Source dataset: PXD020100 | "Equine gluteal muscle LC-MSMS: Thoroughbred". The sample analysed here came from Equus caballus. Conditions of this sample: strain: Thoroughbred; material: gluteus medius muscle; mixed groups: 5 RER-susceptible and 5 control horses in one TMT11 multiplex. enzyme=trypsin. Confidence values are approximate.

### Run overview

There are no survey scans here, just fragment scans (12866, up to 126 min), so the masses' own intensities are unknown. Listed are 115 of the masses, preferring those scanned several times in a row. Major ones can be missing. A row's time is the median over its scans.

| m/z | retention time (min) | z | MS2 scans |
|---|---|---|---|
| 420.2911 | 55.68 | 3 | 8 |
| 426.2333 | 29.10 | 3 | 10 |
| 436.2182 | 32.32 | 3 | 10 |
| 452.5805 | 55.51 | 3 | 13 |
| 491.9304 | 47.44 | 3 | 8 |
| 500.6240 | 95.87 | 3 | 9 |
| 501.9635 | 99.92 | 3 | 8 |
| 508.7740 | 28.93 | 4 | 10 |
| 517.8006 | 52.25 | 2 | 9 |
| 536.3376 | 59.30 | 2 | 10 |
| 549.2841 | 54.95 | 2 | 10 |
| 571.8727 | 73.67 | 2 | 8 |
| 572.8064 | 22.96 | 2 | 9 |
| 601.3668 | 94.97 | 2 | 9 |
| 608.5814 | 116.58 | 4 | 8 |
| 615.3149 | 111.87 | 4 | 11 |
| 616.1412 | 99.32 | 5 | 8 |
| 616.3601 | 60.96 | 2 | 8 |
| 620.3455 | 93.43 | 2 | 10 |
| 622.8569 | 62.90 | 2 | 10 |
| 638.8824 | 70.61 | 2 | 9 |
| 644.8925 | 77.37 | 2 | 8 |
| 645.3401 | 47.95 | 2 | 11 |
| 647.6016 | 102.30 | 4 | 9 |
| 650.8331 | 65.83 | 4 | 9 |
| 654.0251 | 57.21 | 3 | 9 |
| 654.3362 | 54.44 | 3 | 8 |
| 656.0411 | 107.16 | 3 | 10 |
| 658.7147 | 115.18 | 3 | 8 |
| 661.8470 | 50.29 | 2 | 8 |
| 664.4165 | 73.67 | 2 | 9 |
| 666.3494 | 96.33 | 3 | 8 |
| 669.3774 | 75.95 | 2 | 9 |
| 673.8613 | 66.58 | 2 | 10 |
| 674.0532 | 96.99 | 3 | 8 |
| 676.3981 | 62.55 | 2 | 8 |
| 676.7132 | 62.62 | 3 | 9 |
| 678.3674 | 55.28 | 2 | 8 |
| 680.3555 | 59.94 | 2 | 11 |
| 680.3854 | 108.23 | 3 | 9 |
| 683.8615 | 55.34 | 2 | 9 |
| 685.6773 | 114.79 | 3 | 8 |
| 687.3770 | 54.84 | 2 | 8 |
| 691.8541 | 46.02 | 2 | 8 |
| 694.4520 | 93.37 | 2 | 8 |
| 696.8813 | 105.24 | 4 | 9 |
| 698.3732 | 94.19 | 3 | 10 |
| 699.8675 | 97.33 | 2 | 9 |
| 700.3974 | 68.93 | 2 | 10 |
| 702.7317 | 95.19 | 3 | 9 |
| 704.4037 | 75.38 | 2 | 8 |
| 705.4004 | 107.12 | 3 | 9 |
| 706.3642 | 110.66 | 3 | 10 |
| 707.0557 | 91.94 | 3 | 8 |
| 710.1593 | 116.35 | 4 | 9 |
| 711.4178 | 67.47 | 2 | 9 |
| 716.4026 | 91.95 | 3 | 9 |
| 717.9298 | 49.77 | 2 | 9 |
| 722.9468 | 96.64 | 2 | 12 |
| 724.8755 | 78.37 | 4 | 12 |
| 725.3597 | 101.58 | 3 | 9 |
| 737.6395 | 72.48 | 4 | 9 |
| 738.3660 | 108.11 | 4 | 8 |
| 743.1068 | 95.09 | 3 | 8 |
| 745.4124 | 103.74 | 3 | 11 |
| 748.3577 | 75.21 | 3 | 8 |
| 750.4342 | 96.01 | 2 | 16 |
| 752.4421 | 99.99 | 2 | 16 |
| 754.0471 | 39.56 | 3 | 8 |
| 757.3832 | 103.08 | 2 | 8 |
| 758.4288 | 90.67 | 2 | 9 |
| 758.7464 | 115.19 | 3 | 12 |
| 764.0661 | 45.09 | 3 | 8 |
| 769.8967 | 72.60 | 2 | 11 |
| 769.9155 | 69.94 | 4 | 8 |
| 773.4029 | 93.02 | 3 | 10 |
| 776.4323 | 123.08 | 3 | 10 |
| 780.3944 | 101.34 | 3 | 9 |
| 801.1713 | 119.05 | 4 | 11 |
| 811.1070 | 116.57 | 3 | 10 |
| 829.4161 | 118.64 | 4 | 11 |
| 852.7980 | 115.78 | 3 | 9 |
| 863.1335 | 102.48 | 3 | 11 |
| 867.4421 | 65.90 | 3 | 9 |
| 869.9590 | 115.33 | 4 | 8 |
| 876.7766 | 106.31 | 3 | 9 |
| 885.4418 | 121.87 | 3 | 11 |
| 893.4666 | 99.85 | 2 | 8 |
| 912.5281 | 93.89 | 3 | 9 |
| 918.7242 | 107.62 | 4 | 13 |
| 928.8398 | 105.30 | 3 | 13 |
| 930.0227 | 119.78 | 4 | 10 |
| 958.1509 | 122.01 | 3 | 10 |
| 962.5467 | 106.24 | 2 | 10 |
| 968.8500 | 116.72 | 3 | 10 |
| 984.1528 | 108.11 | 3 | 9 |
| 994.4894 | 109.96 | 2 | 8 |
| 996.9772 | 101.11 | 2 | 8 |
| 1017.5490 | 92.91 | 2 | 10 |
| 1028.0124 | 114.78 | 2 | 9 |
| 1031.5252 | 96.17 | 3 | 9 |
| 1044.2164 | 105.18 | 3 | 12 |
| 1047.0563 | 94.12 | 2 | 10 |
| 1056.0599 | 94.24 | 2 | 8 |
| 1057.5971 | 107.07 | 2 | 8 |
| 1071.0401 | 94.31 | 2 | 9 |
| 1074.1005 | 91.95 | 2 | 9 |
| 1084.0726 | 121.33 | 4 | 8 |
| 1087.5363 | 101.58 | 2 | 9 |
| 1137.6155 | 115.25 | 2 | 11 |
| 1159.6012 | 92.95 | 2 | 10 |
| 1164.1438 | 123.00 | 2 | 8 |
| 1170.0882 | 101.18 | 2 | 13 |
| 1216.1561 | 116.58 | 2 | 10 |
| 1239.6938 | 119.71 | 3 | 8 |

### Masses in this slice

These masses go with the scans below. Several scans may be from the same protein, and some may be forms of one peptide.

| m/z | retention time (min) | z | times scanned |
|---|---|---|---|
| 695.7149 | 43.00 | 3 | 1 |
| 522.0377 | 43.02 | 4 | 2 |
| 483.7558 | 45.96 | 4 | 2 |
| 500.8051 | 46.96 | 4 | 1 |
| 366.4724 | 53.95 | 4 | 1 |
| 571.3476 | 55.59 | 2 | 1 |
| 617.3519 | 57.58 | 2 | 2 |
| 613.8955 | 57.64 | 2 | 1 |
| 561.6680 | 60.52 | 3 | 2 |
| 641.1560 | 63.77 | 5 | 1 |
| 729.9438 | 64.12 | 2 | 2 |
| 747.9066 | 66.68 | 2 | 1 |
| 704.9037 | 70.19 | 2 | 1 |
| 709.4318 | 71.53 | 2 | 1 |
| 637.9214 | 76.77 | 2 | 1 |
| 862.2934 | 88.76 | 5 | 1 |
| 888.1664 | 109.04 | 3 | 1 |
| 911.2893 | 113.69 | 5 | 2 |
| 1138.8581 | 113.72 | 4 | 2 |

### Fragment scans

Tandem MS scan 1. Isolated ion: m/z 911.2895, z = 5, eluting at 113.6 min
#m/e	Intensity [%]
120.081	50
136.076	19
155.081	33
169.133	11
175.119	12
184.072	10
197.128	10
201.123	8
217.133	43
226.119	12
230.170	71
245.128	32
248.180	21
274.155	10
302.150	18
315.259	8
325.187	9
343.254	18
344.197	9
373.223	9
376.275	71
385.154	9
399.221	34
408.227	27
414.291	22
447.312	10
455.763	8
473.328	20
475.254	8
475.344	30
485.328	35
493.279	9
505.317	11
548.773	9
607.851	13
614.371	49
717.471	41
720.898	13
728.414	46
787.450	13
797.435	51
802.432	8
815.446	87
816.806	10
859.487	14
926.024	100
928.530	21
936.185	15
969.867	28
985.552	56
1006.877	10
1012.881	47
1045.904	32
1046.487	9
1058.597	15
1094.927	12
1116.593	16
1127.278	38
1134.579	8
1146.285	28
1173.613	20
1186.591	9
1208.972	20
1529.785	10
Candidate peptides:
1) [+229.1629]-IAAENSIGMGPFVETTEELVIRDPITVPERPEDLEVK[+229.1629] (near certain, 99%)
Ions assigned:
  120.081 imm(F)
  155.081 internal GP
  169.133 internal VP-CO
  197.128 internal VP
  201.123 internal SI
  217.133 internal PF-CO
  230.170 intact tag
  245.128 internal PF
  302.150 internal GPF
  315.259 a_1
  343.254 b_1
  344.197 internal PFV
  376.275 y_1
  414.291 b_2
  475.344 y_2
  485.328 b_3
  607.851 y_8^2+
  614.371 b_4
  717.471 y_4
  720.898 y_10^2+
  728.414 b_5
  787.450 a_6
  797.435 b_6-H2O
  815.446 b_6
  859.487 y_20^3+
  926.024 y_14^2+
  928.530 b_7
  936.185 y_22^3+
  969.867 y_23^3+
  985.552 b_8
  1012.881 y_24^3+
  1045.904 y_25^3+
  1058.597 y_7
  1094.927 y_26^3+
  1116.593 b_9
  1127.278 y_27^3+
  1146.285 y_28^3+
  1173.613 b_10
  1208.972 y_30^3+

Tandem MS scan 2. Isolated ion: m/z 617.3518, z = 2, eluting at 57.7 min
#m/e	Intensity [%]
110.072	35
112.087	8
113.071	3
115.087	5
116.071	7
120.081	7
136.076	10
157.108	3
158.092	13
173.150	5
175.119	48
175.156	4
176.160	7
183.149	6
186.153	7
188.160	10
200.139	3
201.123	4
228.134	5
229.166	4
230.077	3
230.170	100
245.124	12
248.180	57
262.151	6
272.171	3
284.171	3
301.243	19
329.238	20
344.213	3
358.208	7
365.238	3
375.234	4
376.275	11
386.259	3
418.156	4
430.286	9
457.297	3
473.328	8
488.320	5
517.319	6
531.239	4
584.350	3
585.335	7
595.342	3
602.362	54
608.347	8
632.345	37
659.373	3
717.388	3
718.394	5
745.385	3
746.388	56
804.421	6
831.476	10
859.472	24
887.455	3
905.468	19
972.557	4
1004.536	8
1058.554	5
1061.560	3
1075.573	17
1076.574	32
Candidate peptides:
1) [+229.1629]-VTSDNLLSR (near certain, 99%)
Ions assigned:
  112.087 imm(R-NH3)
  157.108 y_1-H2O
  158.092 y_1-NH3
  175.119 y_1
  200.139 internal NL-CO
  201.123 internal LS
  228.134 internal NL
  230.077 internal DN
  230.170 intact tag
  245.124 y_2-NH3
  262.151 y_2
  301.243 a_1
  329.238 b_1
  358.208 y_3-NH3
  375.234 y_3
  418.156 internal TSDN
  430.286 b_2
  488.320 y_4
  517.319 b_3
  584.350 y_5-H2O
  585.335 y_5-NH3
  602.362 y_5
  608.347 prec-H2O^2+
  632.345 b_4
  717.388 y_6
  718.394 a_5
  746.388 b_5
  804.421 y_7
  831.476 a_6
  859.472 b_6
  887.455 y_8-H2O
  905.468 y_8
  972.557 b_7

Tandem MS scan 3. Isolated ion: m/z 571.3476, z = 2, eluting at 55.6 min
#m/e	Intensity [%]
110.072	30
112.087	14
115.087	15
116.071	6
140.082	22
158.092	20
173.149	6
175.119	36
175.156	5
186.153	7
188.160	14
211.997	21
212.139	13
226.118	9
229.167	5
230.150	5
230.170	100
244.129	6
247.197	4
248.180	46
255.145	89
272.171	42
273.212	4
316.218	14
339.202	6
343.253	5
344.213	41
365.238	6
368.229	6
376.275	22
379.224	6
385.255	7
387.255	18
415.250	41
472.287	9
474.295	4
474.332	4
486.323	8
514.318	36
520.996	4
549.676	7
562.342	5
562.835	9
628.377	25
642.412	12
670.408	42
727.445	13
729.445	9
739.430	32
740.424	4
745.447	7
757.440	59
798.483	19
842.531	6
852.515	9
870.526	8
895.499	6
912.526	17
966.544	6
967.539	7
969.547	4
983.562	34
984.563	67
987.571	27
Candidate peptides:
1) [+229.1629]-NAVGVSLPR (near certain, 99%)
Ions assigned:
  112.087 imm(R-NH3)
  158.092 y_1-NH3
  175.119 y_1
  226.118 internal GVS-H2O
  230.170 intact tag
  244.129 internal GVS
  255.145 y_2-NH3
  272.171 y_2
  316.218 a_1
  344.213 b_1
  368.229 y_3-NH3
  385.255 y_3
  387.255 a_2
  415.250 b_2
  472.287 y_4
  486.323 a_3
  514.318 b_3
  562.342 prec-H2O^2+
  562.835 prec-NH3^2+
  628.377 y_6
  642.412 a_5
  670.408 b_5
  727.445 y_7
  729.445 a_6
  739.430 b_6-H2O
  757.440 b_6
  798.483 y_8
  842.531 a_7
  852.515 b_7-H2O
  870.526 b_7

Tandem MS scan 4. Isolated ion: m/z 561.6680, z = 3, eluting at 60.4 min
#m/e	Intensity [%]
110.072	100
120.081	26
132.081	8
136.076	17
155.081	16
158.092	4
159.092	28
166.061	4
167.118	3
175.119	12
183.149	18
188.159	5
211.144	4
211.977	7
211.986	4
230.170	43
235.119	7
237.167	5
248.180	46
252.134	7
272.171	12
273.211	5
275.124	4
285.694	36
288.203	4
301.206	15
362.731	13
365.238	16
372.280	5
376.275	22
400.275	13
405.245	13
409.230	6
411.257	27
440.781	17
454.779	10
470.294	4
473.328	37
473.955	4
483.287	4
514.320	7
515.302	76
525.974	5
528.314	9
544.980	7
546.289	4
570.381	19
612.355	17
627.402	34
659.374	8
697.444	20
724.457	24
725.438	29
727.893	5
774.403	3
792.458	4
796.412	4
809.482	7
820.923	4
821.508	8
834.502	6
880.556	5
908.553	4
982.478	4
Candidate peptides:
1) [+229.1629]-AVDPLHPPGPPK[+229.1629] (near certain, 99%)
Ions assigned:
  110.072 imm(H)
  155.081 internal PG
  183.149 internal PL-CO
  211.144 internal PL
  230.170 intact tag
  235.119 internal HP
  237.167 y_2^2+
  252.134 internal PPG
  273.211 a_1
  285.694 y_3^2+
  301.206 b_1
  362.731 y_5^2+
  372.280 a_2
  376.275 y_1
  400.275 b_2
  411.257 y_6^2+
  473.328 y_2
  515.302 b_3
  570.381 y_3
  612.355 b_4
  627.402 y_4
  697.444 a_5
  724.457 y_5
  725.438 b_5
  821.508 y_6

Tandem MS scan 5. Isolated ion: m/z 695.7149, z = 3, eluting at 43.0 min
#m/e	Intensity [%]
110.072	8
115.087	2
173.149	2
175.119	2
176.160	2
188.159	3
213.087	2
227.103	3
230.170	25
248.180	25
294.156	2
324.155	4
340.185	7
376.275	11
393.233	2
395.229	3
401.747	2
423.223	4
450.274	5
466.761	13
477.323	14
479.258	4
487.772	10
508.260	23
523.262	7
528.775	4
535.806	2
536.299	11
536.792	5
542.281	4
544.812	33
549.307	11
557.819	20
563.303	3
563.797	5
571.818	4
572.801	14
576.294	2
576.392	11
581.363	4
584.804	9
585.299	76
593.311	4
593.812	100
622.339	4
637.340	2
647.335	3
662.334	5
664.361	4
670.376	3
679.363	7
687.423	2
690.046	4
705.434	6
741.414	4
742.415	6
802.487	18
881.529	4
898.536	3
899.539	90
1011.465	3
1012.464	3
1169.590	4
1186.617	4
Candidate peptides:
1) [+229.1629]-YDRPGRPDPPEVTK[+229.1629] (near certain, 99%)
Ions assigned:
  213.087 internal PD
  227.103 internal PE
  230.170 intact tag
  324.155 internal PPE
  376.275 y_1
  393.233 b_1
  401.747 y_5^2+
  423.223 internal PPEV
  450.274 y_6^2+
  477.323 y_2
  479.258 b_6-NH3^2+
  487.772 b_6^2+
  508.260 b_2
  523.262 internal PGRPD
  536.299 b_7^2+
  576.392 y_3
  584.804 b_8-H2O^2+
  585.299 b_8-NH3^2+
  593.812 b_8^2+
  647.335 b_3-NH3
  664.361 b_3
  687.423 y_4-H2O
  690.046 prec-NH3^3+
  705.434 y_4
  802.487 y_5
  881.529 y_6-H2O
  899.539 y_6
  1169.590 b_8-NH3
  1186.617 b_8

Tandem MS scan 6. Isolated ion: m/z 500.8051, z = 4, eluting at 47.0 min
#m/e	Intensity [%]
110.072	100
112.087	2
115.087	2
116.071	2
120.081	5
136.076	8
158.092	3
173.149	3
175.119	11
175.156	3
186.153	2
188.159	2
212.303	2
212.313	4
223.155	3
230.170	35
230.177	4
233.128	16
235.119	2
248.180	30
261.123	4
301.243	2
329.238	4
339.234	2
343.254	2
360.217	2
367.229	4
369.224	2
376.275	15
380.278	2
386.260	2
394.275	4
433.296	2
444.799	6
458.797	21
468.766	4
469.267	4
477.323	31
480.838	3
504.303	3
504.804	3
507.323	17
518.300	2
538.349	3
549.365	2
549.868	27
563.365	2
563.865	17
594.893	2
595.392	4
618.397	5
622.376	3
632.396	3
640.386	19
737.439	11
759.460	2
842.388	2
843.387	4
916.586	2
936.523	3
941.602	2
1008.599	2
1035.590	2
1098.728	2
Candidate peptides:
1) [+229.1629]-VTK[+229.1629]EPIHPYTK[+229.1629] (near certain, 99%)
Ions assigned:
  110.072 imm(H)
  136.076 imm(Y)
  230.170 intact tag
  233.128 internal PY-CO
  235.119 internal HP
  261.123 internal PY
  301.243 a_1
  329.238 b_1
  360.217 y_4-H2O^2+
  369.224 y_4^2+
  376.275 y_1
  394.275 b_3^2+
  458.797 b_4^2+
  477.323 y_2
  507.323 b_5^2+
  563.865 b_6^2+
  622.376 y_3-H2O
  632.396 b_7^2+
  640.386 y_3
  737.439 y_4
  916.586 b_4

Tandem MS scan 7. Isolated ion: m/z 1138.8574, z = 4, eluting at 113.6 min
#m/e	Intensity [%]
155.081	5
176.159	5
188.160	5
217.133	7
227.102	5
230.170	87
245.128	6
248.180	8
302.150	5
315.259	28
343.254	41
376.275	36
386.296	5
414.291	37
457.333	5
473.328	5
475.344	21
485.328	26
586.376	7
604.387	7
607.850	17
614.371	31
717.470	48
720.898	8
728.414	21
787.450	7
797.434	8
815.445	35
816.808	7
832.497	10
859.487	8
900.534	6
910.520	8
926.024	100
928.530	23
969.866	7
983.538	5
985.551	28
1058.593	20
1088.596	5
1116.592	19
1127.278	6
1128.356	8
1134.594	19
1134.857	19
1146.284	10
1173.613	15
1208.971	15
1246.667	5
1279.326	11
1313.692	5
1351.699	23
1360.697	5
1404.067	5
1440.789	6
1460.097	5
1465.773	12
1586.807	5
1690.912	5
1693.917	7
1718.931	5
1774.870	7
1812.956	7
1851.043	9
Same neutral mass as scan 1, at another charge and at about the same time. The peaks in common include that scan's y_8^2+, y_10^2+, y_14^2+, y_20^3+, y_23^3+, y_27^3+, y_28^3+ and y_30^3+.
Candidate peptides:
1) [+229.1629]-IAAENSIGMGPFVETTEELVIRDPITVPERPEDLEVK[+229.1629] (near certain, 99%)
Ions assigned:
  155.081 internal GP
  217.133 internal PF-CO
  227.102 internal PE
  230.170 intact tag
  245.128 internal PF
  302.150 internal GPF
  315.259 a_1
  343.254 b_1
  376.275 y_1
  386.296 a_2
  414.291 b_2
  457.333 a_3
  475.344 y_2
  485.328 b_3
  586.376 y_3-H2O
  604.387 y_3
  607.850 y_8^2+
  614.371 b_4
  717.470 y_4
  720.898 y_10^2+
  728.414 b_5
  787.450 a_6
  797.434 b_6-H2O
  815.445 b_6
  832.497 y_5
  859.487 y_20^3+
  900.534 a_7
  910.520 b_7-H2O
  926.024 y_14^2+
  928.530 b_7
  969.866 y_23^3+
  983.538 y_15^2+
  985.551 b_8
  1058.593 y_7
  1088.596 a_9
  1116.592 b_9
  1127.278 y_27^3+
  1146.284 y_28^3+
  1173.613 b_10
  1208.971 y_30^3+
  1246.667 y_31^3+
  1279.326 b_33^3+
  1313.692 y_33^3+
  1351.699 b_23^2+
  1404.067 y_36^3+
  1440.789 y_10
  1718.931 y_28^2+
  1812.956 y_30^2+
  1851.043 y_14

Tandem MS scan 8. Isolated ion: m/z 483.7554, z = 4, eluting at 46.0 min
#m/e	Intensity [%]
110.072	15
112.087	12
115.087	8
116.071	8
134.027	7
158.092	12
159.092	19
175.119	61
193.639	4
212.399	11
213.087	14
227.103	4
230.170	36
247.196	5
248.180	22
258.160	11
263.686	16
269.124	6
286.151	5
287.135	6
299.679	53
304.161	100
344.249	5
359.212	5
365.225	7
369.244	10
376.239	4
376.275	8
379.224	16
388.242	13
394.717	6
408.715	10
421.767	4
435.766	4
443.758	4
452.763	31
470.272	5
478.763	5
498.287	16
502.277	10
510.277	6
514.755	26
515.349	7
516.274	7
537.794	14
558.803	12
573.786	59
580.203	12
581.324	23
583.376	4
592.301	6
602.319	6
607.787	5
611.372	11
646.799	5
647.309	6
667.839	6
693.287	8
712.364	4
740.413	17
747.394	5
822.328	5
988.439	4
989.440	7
Candidate peptides:
1) [+229.1629]-RPDMSPDEGWK[+229.1629]R (near certain, 99%)
Ions assigned:
  112.087 imm(R-NH3)
  158.092 y_1-NH3
  159.092 imm(W)
  175.119 y_1
  193.639 b_1^2+
  230.170 intact tag
  299.679 b_3^2+
  388.242 y_4^2+
  408.715 b_5^2+
  443.758 y_5-H2O^2+
  452.763 y_5^2+
  510.277 y_6^2+
  514.755 b_7^2+
  515.349 y_2-NH3
  558.803 y_7^2+
  581.324 b_3-NH3
  602.319 y_8^2+
  607.787 b_9^2+
  667.839 y_9^2+
  712.364 b_4-NH3

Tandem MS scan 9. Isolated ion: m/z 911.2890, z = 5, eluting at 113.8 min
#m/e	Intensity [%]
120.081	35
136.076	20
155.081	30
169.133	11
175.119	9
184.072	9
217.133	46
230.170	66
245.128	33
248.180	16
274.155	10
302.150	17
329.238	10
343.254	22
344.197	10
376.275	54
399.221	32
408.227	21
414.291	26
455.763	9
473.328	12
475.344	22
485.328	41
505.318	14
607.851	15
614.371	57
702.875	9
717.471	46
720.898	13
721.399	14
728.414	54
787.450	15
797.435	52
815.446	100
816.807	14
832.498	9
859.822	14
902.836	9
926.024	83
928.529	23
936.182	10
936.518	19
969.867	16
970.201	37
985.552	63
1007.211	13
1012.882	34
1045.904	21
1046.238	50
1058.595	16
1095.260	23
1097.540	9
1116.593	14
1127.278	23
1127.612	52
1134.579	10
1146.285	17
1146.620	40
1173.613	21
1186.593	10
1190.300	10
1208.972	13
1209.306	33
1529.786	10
The same precursor as scan 1 and at about the same time. The peaks in common include that scan's y_14^2+, y_22^3+, y_23^3+, y_24^3+, y_25^3+, y_27^3+, y_28^3+ and y_30^3+.
Candidate peptides:
1) [+229.1629]-IAAENSIGMGPFVETTEELVIRDPITVPERPEDLEVK[+229.1629] (near certain, 99%)
Ions assigned:
  120.081 imm(F)
  155.081 internal GP
  217.133 internal PF-CO
  230.170 intact tag
  245.128 internal PF
  302.150 internal GPF
  343.254 b_1
  344.197 internal PFV
  376.275 y_1
  414.291 b_2
  475.344 y_2
  485.328 b_3
  607.851 y_8^2+
  614.371 b_4
  717.471 y_4
  720.898 y_10^2+
  721.399 y_10^2+ iso1
  728.414 b_5
  787.450 a_6
  797.435 b_6-H2O
  815.446 b_6
  832.498 y_5
  926.024 y_14^2+
  928.529 b_7
  936.182 y_22^3+
  936.518 y_22^3+ iso1
  969.867 y_23^3+
  970.201 y_23^3+ iso1
  985.552 b_8
  1012.882 y_24^3+
  1045.904 y_25^3+
  1046.238 y_25^3+ iso1
  1058.595 y_7
  1116.593 b_9
  1127.278 y_27^3+
  1127.612 y_27^3+ iso1
  1146.285 y_28^3+
  1146.620 y_28^3+ iso1
  1173.613 b_10
  1208.972 y_30^3+
  1209.306 y_30^3+ iso1

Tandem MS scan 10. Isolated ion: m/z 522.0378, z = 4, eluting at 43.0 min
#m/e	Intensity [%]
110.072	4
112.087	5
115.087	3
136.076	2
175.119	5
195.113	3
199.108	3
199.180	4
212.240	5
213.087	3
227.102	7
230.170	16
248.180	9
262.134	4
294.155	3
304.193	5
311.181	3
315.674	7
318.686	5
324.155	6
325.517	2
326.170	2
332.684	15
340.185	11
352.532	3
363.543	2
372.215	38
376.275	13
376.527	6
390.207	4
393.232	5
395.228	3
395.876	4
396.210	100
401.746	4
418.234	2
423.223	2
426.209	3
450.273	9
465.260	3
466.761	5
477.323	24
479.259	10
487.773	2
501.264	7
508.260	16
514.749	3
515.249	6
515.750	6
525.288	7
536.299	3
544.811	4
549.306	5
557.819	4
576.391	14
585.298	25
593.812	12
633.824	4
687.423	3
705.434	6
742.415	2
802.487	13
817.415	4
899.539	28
The same neutral mass as scan 5, in a different charge state and at about the same time. Recurring here: scan 5's y_1, y_2, y_3, y_4, y_5, y_5^2+, y_6 and y_6^2+.
Candidate peptides:
1) [+229.1629]-YDRPGRPDPPEVTK[+229.1629] (near certain, 99%)
Ions assigned:
  112.087 imm(R-NH3)
  136.076 imm(Y)
  195.113 internal PP
  199.108 internal PE-CO
  213.087 internal PD
  227.102 internal PE
  230.170 intact tag
  311.181 internal RPG
  324.155 internal PPE
  325.517 b_6^3+
  326.170 internal PEV
  332.684 b_3^2+
  376.275 y_1
  393.232 b_1
  395.228 y_12^4+
  396.210 b_8^3+
  401.746 y_5^2+
  423.223 internal PPEV
  426.209 internal DRPG
  450.273 y_6^2+
  477.323 y_2
  479.259 b_6-NH3^2+
  487.773 b_6^2+
  508.260 b_2
  536.299 b_7^2+
  576.391 y_3
  585.298 b_8-NH3^2+
  593.812 b_8^2+
  633.824 b_9-NH3^2+
  687.423 y_4-H2O
  705.434 y_4
  802.487 y_5
  899.539 y_6

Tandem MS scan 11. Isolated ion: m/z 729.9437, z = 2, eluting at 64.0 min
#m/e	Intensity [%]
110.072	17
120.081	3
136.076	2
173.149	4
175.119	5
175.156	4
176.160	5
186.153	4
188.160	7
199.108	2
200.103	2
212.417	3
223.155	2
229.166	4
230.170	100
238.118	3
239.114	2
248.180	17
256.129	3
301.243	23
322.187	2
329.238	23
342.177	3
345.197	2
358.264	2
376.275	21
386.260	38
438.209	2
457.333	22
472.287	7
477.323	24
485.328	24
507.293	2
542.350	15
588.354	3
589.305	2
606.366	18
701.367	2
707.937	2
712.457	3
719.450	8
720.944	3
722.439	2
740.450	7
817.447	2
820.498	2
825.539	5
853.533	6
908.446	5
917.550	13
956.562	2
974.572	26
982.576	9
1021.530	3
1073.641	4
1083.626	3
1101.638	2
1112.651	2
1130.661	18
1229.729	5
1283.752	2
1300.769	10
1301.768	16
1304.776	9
Candidate peptides:
1) [+229.1629]-VGVGPTIETK[+229.1629] (near certain, 99%)
Ions assigned:
  199.108 internal PT
  230.170 intact tag
  238.118 internal GPT-H2O
  256.129 internal GPT
  301.243 a_1
  329.238 b_1
  358.264 a_2
  376.275 y_1
  386.260 b_2
  457.333 a_3
  477.323 y_2
  485.328 b_3
  542.350 b_4
  588.354 y_3-H2O
  606.366 y_3
  712.457 a_6
  719.450 y_4
  720.944 prec-H2O^2+
  722.439 b_6-H2O
  740.450 b_6
  820.498 y_5
  825.539 a_7
  853.533 b_7
  917.550 y_6
  956.562 y_7-H2O
  974.572 y_7
  982.576 b_8
  1073.641 y_8
  1083.626 b_9
  1112.651 y_9-H2O
  1130.661 y_9

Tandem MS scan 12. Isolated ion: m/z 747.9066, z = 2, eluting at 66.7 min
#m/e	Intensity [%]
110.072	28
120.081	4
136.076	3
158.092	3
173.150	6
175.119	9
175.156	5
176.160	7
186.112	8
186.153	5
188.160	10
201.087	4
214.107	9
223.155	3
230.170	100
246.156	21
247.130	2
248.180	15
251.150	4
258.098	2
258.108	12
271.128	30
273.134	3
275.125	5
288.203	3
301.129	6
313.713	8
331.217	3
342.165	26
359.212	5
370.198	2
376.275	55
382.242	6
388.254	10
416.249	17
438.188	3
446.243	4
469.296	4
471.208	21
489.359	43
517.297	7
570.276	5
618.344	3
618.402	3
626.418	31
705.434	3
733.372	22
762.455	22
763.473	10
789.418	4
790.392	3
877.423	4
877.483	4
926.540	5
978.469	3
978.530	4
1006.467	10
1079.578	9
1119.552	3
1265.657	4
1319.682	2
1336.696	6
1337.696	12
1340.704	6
Candidate peptides:
1) [+229.1629]-WTTDGSEIK[+229.1629] (near certain, 99%)
Ions assigned:
  230.170 intact tag
  376.275 y_1
  388.254 a_1
  416.249 b_1
  489.359 y_2
  517.297 b_2
  618.344 b_3
  618.402 y_3
  705.434 y_4
  733.372 b_4
  762.455 y_5
  790.392 b_5
  877.423 b_6
  877.483 y_6
  978.469 a_7
  978.530 y_7
  1006.467 b_7
  1079.578 y_8
  1119.552 b_8

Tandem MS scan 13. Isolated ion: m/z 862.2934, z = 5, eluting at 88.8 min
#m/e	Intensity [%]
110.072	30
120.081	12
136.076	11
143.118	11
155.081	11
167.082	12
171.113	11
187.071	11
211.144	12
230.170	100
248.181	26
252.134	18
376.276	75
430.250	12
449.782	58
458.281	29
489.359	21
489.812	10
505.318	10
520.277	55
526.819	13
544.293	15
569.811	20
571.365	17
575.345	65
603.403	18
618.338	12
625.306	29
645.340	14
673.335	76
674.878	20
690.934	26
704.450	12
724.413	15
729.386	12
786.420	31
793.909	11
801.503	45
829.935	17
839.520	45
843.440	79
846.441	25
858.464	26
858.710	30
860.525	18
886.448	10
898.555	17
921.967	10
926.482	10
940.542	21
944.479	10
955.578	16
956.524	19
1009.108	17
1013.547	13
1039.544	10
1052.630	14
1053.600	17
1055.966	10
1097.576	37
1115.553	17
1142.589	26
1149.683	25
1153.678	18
Candidate peptides:
1) [+229.1629]-AENEIGIGEPSLPSK[+229.1629]PVVAK[+229.1629]DPIEPPGPPTNLK[+229.1629] (near certain, 99%)
Ions assigned:
  143.118 internal IG-CO
  155.081 internal PG
  171.113 internal IG
  187.071 internal GE
  211.144 internal LP
  230.170 intact tag
  252.134 internal PPG
  376.276 y_1
  430.250 b_2
  449.782 y_6^2+
  489.359 y_2
  526.819 y_8^2+
  544.293 b_3
  575.345 y_9^2+
  603.403 y_3
  645.340 a_4
  673.335 b_4
  704.450 y_4
  786.420 b_5
  801.503 y_5
  839.520 internal PSLPSK[+229.1629]
  843.440 b_6
  898.555 y_6
  940.542 b_21^3+
  955.578 y_7
  956.524 b_7
  1013.547 b_8
  1052.630 y_8
  1053.600 b_24^3+
  1055.966 y_24^3+
  1142.589 b_9
  1149.683 y_9

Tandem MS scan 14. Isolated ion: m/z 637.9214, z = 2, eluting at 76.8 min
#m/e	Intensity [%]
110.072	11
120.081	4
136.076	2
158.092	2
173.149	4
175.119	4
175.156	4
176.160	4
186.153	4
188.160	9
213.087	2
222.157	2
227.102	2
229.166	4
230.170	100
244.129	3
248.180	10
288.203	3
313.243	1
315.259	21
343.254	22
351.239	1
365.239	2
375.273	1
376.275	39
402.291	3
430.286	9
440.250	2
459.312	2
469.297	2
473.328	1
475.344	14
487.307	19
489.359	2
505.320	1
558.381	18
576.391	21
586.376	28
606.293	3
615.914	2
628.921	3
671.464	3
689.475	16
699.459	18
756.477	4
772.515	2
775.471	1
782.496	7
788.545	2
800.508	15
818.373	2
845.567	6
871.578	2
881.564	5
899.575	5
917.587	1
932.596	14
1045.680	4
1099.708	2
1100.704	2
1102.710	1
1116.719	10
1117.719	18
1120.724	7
Candidate peptides:
1) [+229.1629]-LSGVLTVK[+229.1629] (near certain, 99%)
Ions assigned:
  230.170 intact tag
  244.129 internal SGV
  315.259 a_1
  343.254 b_1
  376.275 y_1
  402.291 a_2
  430.286 b_2
  459.312 a_3
  469.297 b_3-H2O
  475.344 y_2
  487.307 b_3
  558.381 y_3-H2O
  576.391 y_3
  586.376 b_4
  628.921 prec-H2O^2+
  671.464 y_4-H2O
  689.475 y_4
  699.459 b_5
  772.515 a_6
  782.496 b_6-H2O
  788.545 y_5
  800.508 b_6
  845.567 y_6
  871.578 a_7
  881.564 b_7-H2O
  899.575 b_7
  932.596 y_7

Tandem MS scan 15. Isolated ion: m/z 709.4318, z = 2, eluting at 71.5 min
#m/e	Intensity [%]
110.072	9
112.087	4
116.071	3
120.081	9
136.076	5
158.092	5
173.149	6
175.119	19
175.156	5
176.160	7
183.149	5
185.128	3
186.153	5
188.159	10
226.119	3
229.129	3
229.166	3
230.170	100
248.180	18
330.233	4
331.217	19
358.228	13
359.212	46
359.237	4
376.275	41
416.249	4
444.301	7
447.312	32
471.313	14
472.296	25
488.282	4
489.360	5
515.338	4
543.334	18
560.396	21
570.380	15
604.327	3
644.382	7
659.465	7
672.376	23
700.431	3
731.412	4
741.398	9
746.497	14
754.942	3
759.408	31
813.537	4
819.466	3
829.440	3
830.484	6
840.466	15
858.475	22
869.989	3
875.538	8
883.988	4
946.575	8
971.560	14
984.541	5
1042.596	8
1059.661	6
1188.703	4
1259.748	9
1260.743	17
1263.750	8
Candidate peptides:
1) [+229.1629]-ELAESVIAK[+229.1629] (near certain, 99%)
Ions assigned:
  185.128 internal LA
  230.170 intact tag
  330.233 y_4^2+
  331.217 a_1
  359.212 b_1
  376.275 y_1
  444.301 a_2
  447.312 y_2
  472.296 b_2
  515.338 a_3
  543.334 b_3
  560.396 y_3
  644.382 a_4
  659.465 y_4
  672.376 b_4
  700.431 prec-H2O^2+
  731.412 a_5
  741.398 b_5-H2O
  746.497 y_5
  759.408 b_5
  830.484 a_6
  840.466 b_6-H2O
  858.475 b_6
  875.538 y_6
  946.575 y_7
  971.560 b_7
  1042.596 b_8
  1059.661 y_8

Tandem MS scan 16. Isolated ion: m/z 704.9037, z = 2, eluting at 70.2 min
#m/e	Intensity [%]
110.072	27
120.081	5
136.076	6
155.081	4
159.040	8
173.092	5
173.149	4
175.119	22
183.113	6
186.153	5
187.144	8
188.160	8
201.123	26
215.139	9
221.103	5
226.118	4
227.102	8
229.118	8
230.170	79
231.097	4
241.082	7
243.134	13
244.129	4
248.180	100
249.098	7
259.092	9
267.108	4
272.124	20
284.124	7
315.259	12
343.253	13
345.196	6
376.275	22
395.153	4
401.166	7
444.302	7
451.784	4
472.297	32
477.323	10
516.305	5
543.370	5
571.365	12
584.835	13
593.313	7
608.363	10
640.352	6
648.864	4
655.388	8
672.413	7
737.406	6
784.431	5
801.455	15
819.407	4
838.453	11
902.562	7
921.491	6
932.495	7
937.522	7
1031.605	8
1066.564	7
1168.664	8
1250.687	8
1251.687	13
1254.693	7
Candidate peptides:
1) [+229.1629]-LEVTEMTK[+229.1629] (near certain, 99%)
Ions assigned:
  230.170 intact tag
  315.259 a_1
  343.253 b_1
  376.275 y_1
  444.302 a_2
  472.297 b_2
  477.323 y_2
  543.370 a_3
  571.365 b_3
  608.363 y_3
  672.413 b_4
  737.406 y_4
  801.455 b_5
  838.453 y_5
  932.495 b_6
  937.522 y_6
  1066.564 y_7

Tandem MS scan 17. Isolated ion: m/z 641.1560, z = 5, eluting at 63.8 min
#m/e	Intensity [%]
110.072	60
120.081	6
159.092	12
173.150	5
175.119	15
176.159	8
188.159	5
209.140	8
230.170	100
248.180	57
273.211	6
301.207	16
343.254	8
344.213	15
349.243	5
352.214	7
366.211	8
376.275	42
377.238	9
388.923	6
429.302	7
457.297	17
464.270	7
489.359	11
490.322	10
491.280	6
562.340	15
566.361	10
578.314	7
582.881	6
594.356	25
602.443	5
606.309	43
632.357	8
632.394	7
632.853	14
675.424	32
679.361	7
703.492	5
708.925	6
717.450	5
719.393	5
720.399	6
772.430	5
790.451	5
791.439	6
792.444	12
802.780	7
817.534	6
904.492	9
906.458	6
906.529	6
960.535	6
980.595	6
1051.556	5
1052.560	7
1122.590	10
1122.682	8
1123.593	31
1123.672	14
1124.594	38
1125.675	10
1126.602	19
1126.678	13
Candidate peptides:
1) [+229.1629]-NLHHVDVDK[+229.1629]NEVSLVWNK[+229.1629]PDR (very likely, 90%)
Ions assigned:
  110.072 imm(H)
  159.092 imm(W)
  175.119 y_1
  230.170 intact tag
  344.213 b_1
  366.211 b_4^2+
  429.302 a_2
  457.297 b_2
  566.361 a_3
  594.356 b_3
  791.439 y_16^3+
Likely co-fragmented peptide: [+229.1629]-AYNTLIK[+229.1629] [z=2] - y_1 376.275, b_2 464.270, y_2 489.359, b_3 578.314, y_3 602.443, b_4 679.361, y_4 703.492, b_5 792.444, y_5 817.534, y_6 980.595

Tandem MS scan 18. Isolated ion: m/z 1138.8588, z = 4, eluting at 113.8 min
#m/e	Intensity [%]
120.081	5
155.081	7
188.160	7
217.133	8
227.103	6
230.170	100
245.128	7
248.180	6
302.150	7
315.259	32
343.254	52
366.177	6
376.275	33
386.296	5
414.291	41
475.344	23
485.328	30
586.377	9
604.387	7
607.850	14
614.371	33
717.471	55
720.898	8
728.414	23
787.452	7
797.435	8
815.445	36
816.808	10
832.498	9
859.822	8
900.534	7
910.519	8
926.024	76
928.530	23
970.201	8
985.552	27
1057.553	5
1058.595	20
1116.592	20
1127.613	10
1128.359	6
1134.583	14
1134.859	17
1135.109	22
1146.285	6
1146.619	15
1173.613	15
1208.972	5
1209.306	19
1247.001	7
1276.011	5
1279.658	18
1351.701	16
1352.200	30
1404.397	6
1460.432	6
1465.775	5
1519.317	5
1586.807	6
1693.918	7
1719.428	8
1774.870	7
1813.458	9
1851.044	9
Same neutral mass as scan 9, at another charge and at about the same time. Recurring here: scan 9's y_4, y_5, y_7, y_8^2+, y_10^2+, y_14^2+, y_28^3+ and y_30^3+.
Candidate peptides:
1) [+229.1629]-IAAENSIGMGPFVETTEELVIRDPITVPERPEDLEVK[+229.1629] (near certain, 99%)
Ions assigned:
  120.081 imm(F)
  155.081 internal GP
  217.133 internal PF-CO
  227.103 internal PE
  230.170 intact tag
  245.128 internal PF
  302.150 internal GPF
  315.259 a_1
  343.254 b_1
  376.275 y_1
  386.296 a_2
  414.291 b_2
  475.344 y_2
  485.328 b_3
  586.377 y_3-H2O
  604.387 y_3
  607.850 y_8^2+
  614.371 b_4
  717.471 y_4
  720.898 y_10^2+
  728.414 b_5
  787.452 a_6
  797.435 b_6-H2O
  815.445 b_6
  832.498 y_5
  900.534 a_7
  910.519 b_7-H2O
  926.024 y_14^2+
  928.530 b_7
  985.552 b_8
  1058.595 y_7
  1116.592 b_9
  1146.285 y_28^3+
  1146.619 y_28^3+ iso1
  1173.613 b_10
  1208.972 y_30^3+
  1209.306 y_30^3+ iso1
  1351.701 b_23^2+
  1352.200 b_23^2+ iso1
  1851.044 y_14

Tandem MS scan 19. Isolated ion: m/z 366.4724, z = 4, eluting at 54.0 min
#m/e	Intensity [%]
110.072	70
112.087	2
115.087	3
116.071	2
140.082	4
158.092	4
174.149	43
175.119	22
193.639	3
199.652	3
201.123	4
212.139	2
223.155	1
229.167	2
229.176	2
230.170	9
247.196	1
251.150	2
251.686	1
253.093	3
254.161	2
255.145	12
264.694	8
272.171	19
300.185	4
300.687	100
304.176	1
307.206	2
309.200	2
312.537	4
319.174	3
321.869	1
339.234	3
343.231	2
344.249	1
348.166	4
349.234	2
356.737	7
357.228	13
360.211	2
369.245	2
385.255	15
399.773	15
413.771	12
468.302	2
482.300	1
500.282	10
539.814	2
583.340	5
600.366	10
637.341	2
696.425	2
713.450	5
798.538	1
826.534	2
Candidate peptides:
1) [+229.1629]-RVDIIHDLPR (near certain, 99%)
Ions assigned:
  110.072 imm(H)
  112.087 imm(R-NH3)
  158.092 y_1-NH3
  175.119 y_1
  193.639 b_1^2+
  223.155 internal IH-CO
  230.170 intact tag
  251.150 internal IH
  253.093 internal HD
  254.161 y_2-H2O
  255.145 y_2-NH3
  272.171 y_2
  300.687 b_3^2+
  319.174 y_5^2+
  321.869 b_6^3+
  357.228 b_4^2+
  360.211 b_7^3+
  385.255 y_3
  413.771 b_5^2+
  482.300 b_6^2+
  500.282 y_4
  539.814 b_7^2+
  583.340 b_3-NH3
  600.366 b_3
  637.341 y_5
  696.425 b_4-NH3
  713.450 b_4
  798.538 a_5
  826.534 b_5

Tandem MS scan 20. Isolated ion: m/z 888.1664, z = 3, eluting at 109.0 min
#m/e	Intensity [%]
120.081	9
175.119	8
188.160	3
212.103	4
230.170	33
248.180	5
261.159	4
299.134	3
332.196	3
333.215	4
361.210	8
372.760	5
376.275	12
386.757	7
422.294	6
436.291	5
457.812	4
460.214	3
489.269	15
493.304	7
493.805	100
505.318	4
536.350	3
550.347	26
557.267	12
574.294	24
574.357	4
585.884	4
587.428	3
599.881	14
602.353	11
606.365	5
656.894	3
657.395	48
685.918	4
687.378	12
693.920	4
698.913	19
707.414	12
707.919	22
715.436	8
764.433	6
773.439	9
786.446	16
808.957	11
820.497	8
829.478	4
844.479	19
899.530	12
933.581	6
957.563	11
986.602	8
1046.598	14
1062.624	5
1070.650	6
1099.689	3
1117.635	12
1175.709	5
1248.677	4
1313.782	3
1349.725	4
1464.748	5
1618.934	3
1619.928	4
Candidate peptides:
1) [+229.1629]-K[+229.1629]GQVDLVDTMAFLVIPNSTR (near certain, 99%)
Ions assigned:
  120.081 imm(F)
  175.119 y_1
  212.103 internal PN
  230.170 intact tag
  261.159 internal FL
  299.134 internal PNS
  332.196 internal AFL
  386.757 b_3^2+
  436.291 b_4^2+
  460.214 y_4-NH3
  493.805 b_5^2+
  550.347 b_6^2+
  557.267 y_5-NH3
  574.294 y_5
  587.428 b_1
  599.881 b_7^2+
  657.395 b_8^2+
  687.378 y_6
  698.913 b_9-H2O^2+
  707.919 b_9^2+
  764.433 b_10-H2O^2+
  773.439 b_10^2+
  786.446 y_7
  808.957 b_11^2+
  899.530 y_8
  986.602 b_5
  1046.598 y_9
  1099.689 b_6
  1117.635 y_10
  1248.677 y_11
  1313.782 b_8
  1349.725 y_12
  1464.748 y_13
Likely co-fragmented peptide: [+229.1629]-MQLLEIITTEK[+229.1629] [z=2] - y_1 376.275, b_2 489.269, y_2 505.318, b_3 602.353, y_3 606.365, y_4 707.414, b_4 715.436, y_5 820.497, b_5 844.479, y_6 933.581, b_6 957.563, y_7 1062.624, b_7 1070.650, y_8 1175.709

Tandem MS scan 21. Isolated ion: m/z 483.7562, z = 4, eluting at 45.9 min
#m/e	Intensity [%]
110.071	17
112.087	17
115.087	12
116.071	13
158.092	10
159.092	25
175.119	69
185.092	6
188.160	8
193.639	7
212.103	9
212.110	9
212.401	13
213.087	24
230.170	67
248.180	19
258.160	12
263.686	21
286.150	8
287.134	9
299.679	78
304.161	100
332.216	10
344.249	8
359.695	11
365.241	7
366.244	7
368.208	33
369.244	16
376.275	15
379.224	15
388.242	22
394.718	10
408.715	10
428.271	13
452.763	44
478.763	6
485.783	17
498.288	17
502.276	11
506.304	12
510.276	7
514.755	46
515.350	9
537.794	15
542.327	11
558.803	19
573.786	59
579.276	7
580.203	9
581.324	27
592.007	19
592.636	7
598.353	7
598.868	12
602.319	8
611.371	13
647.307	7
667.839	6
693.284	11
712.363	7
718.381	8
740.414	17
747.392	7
The same precursor as scan 8 and at about the same time. Shared peaks include that scan's b_7^2+, y_1, y_4^2+, y_5^2+, y_6^2+, y_7^2+, y_8^2+ and y_9^2+.
Candidate peptides:
1) [+229.1629]-RPDMSPDEGWK[+229.1629]R (near certain, 99%)
Ions assigned:
  112.087 imm(R-NH3)
  158.092 y_1-NH3
  159.092 imm(W)
  175.119 y_1
  193.639 b_1^2+
  230.170 intact tag
  299.679 b_3^2+
  388.242 y_4^2+
  408.715 b_5^2+
  452.763 y_5^2+
  510.276 y_6^2+
  514.755 b_7^2+
  515.350 y_2-NH3
  558.803 y_7^2+
  579.276 b_8^2+
  581.324 b_3-NH3
  598.353 b_3
  602.319 y_8^2+
  667.839 y_9^2+
  712.363 b_4-NH3

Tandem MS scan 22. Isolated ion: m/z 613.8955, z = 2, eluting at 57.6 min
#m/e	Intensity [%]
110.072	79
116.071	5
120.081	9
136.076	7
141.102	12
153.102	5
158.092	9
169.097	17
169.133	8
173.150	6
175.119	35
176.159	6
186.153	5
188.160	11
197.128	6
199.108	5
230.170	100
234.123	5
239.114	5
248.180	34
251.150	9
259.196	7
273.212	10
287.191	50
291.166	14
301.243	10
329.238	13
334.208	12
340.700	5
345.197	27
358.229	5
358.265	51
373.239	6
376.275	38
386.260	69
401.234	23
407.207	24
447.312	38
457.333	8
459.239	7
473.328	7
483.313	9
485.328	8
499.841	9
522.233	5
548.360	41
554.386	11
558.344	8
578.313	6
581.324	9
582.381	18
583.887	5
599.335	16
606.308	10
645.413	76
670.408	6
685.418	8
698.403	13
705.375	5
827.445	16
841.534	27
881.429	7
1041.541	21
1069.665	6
Candidate peptides:
1) [+229.1629]-GVPVPTAK[+229.1629] (near certain, 99%)
Ions assigned:
  230.170 intact tag
  259.196 a_1
  287.191 b_1
  358.265 a_2
  376.275 y_1
  386.260 b_2
  447.312 y_2
  483.313 b_3
  548.360 y_3
  554.386 a_4
  582.381 b_4
  645.413 y_4
  841.534 y_6

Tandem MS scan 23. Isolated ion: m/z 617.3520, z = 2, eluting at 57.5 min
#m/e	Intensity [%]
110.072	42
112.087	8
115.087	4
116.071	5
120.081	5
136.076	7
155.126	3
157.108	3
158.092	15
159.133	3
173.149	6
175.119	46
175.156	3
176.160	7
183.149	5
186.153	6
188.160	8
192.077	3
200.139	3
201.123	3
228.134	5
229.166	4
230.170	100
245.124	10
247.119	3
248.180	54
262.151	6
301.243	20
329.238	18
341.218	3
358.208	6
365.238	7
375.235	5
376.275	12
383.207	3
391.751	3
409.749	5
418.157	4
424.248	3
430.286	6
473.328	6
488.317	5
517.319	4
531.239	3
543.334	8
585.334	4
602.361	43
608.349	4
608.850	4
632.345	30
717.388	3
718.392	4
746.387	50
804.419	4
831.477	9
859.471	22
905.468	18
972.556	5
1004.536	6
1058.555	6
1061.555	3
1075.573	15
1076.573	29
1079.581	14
The same precursor as scan 2 and at about the same time. Shared peaks include that scan's y_1, y_2, y_3, y_4, y_5, y_6, y_7 and y_8.
Candidate peptides:
1) [+229.1629]-VTSDNLLSR (near certain, 99%)
Ions assigned:
  112.087 imm(R-NH3)
  157.108 y_1-H2O
  158.092 y_1-NH3
  175.119 y_1
  200.139 internal NL-CO
  201.123 internal LS
  228.134 internal NL
  230.170 intact tag
  245.124 y_2-NH3
  262.151 y_2
  301.243 a_1
  329.238 b_1
  341.218 internal NLL
  358.208 y_3-NH3
  375.235 y_3
  418.157 internal TSDN
  430.286 b_2
  488.317 y_4
  517.319 b_3
  585.334 y_5-NH3
  602.361 y_5
  608.349 prec-H2O^2+
  608.850 prec-H2O^2+ iso1
  632.345 b_4
  717.388 y_6
  718.392 a_5
  746.387 b_5
  804.419 y_7
  831.477 a_6
  859.471 b_6
  905.468 y_8
  972.556 b_7

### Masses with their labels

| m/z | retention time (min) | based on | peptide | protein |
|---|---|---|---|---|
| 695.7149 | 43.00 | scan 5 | [+229.1629]-YDRPGRPDPPEVTK[+229.1629] | TTN |
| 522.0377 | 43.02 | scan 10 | [+229.1629]-YDRPGRPDPPEVTK[+229.1629] | TTN |
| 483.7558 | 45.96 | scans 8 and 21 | [+229.1629]-RPDMSPDEGWK[+229.1629]R | TTN |
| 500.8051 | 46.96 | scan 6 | [+229.1629]-VTK[+229.1629]EPIHPYTK[+229.1629] | TTN |
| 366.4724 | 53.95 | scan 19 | [+229.1629]-RVDIIHDLPR | TTN |
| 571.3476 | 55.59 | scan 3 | [+229.1629]-NAVGVSLPR | TTN |
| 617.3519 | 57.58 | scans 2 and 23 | [+229.1629]-VTSDNLLSR | TTN |
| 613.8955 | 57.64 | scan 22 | [+229.1629]-GVPVPTAK[+229.1629] | TTN |
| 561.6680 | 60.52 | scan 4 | [+229.1629]-AVDPLHPPGPPK[+229.1629] | TTN |
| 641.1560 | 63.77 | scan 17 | [+229.1629]-NLHHVDVDK[+229.1629]NEVSLVWNK[+229.1629]PDR | TTN |
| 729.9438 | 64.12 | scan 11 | [+229.1629]-VGVGPTIETK[+229.1629] | TTN |
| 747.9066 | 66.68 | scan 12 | [+229.1629]-WTTDGSEIK[+229.1629] | TTN |
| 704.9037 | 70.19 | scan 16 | [+229.1629]-LEVTEMTK[+229.1629] | TTN |
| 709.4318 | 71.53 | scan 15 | [+229.1629]-ELAESVIAK[+229.1629] | TTN |
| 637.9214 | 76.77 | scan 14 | [+229.1629]-LSGVLTVK[+229.1629] | TTN |
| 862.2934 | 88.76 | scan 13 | [+229.1629]-AENEIGIGEPSLPSK[+229.1629]PVVAK[+229.1629]DPIEPPGPPTNLK[+229.1629] | TTN |
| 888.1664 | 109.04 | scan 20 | [+229.1629]-K[+229.1629]GQVDLVDTMAFLVIPNSTR | TTN |
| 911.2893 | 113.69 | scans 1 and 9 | [+229.1629]-IAAENSIGMGPFVETTEELVIRDPITVPERPEDLEVK[+229.1629] | TTN |
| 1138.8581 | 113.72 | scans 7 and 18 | [+229.1629]-IAAENSIGMGPFVETTEELVIRDPITVPERPEDLEVK[+229.1629] | TTN |

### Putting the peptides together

- Scans 1, 2, 3, 4, 5, 6, 7, 8, 9, 10, 11, 12, 13, 14, 15, 16, 17, 18, 19, 20, 21, 22 and 23: 17 peptides of Titin (TTN, A0A5F5PKC5). These scans cover residues 17580-17616, 17656-17664, 17950-17960, 18293-18325, 18426-18442, 18782-18790, 18844-18853, 18970-18979, 19097-19104, 19283-19296, 19362-19394, 19429-19440, 19541-19560, 19695-19702 and 19767-19775 of its 34359 residues.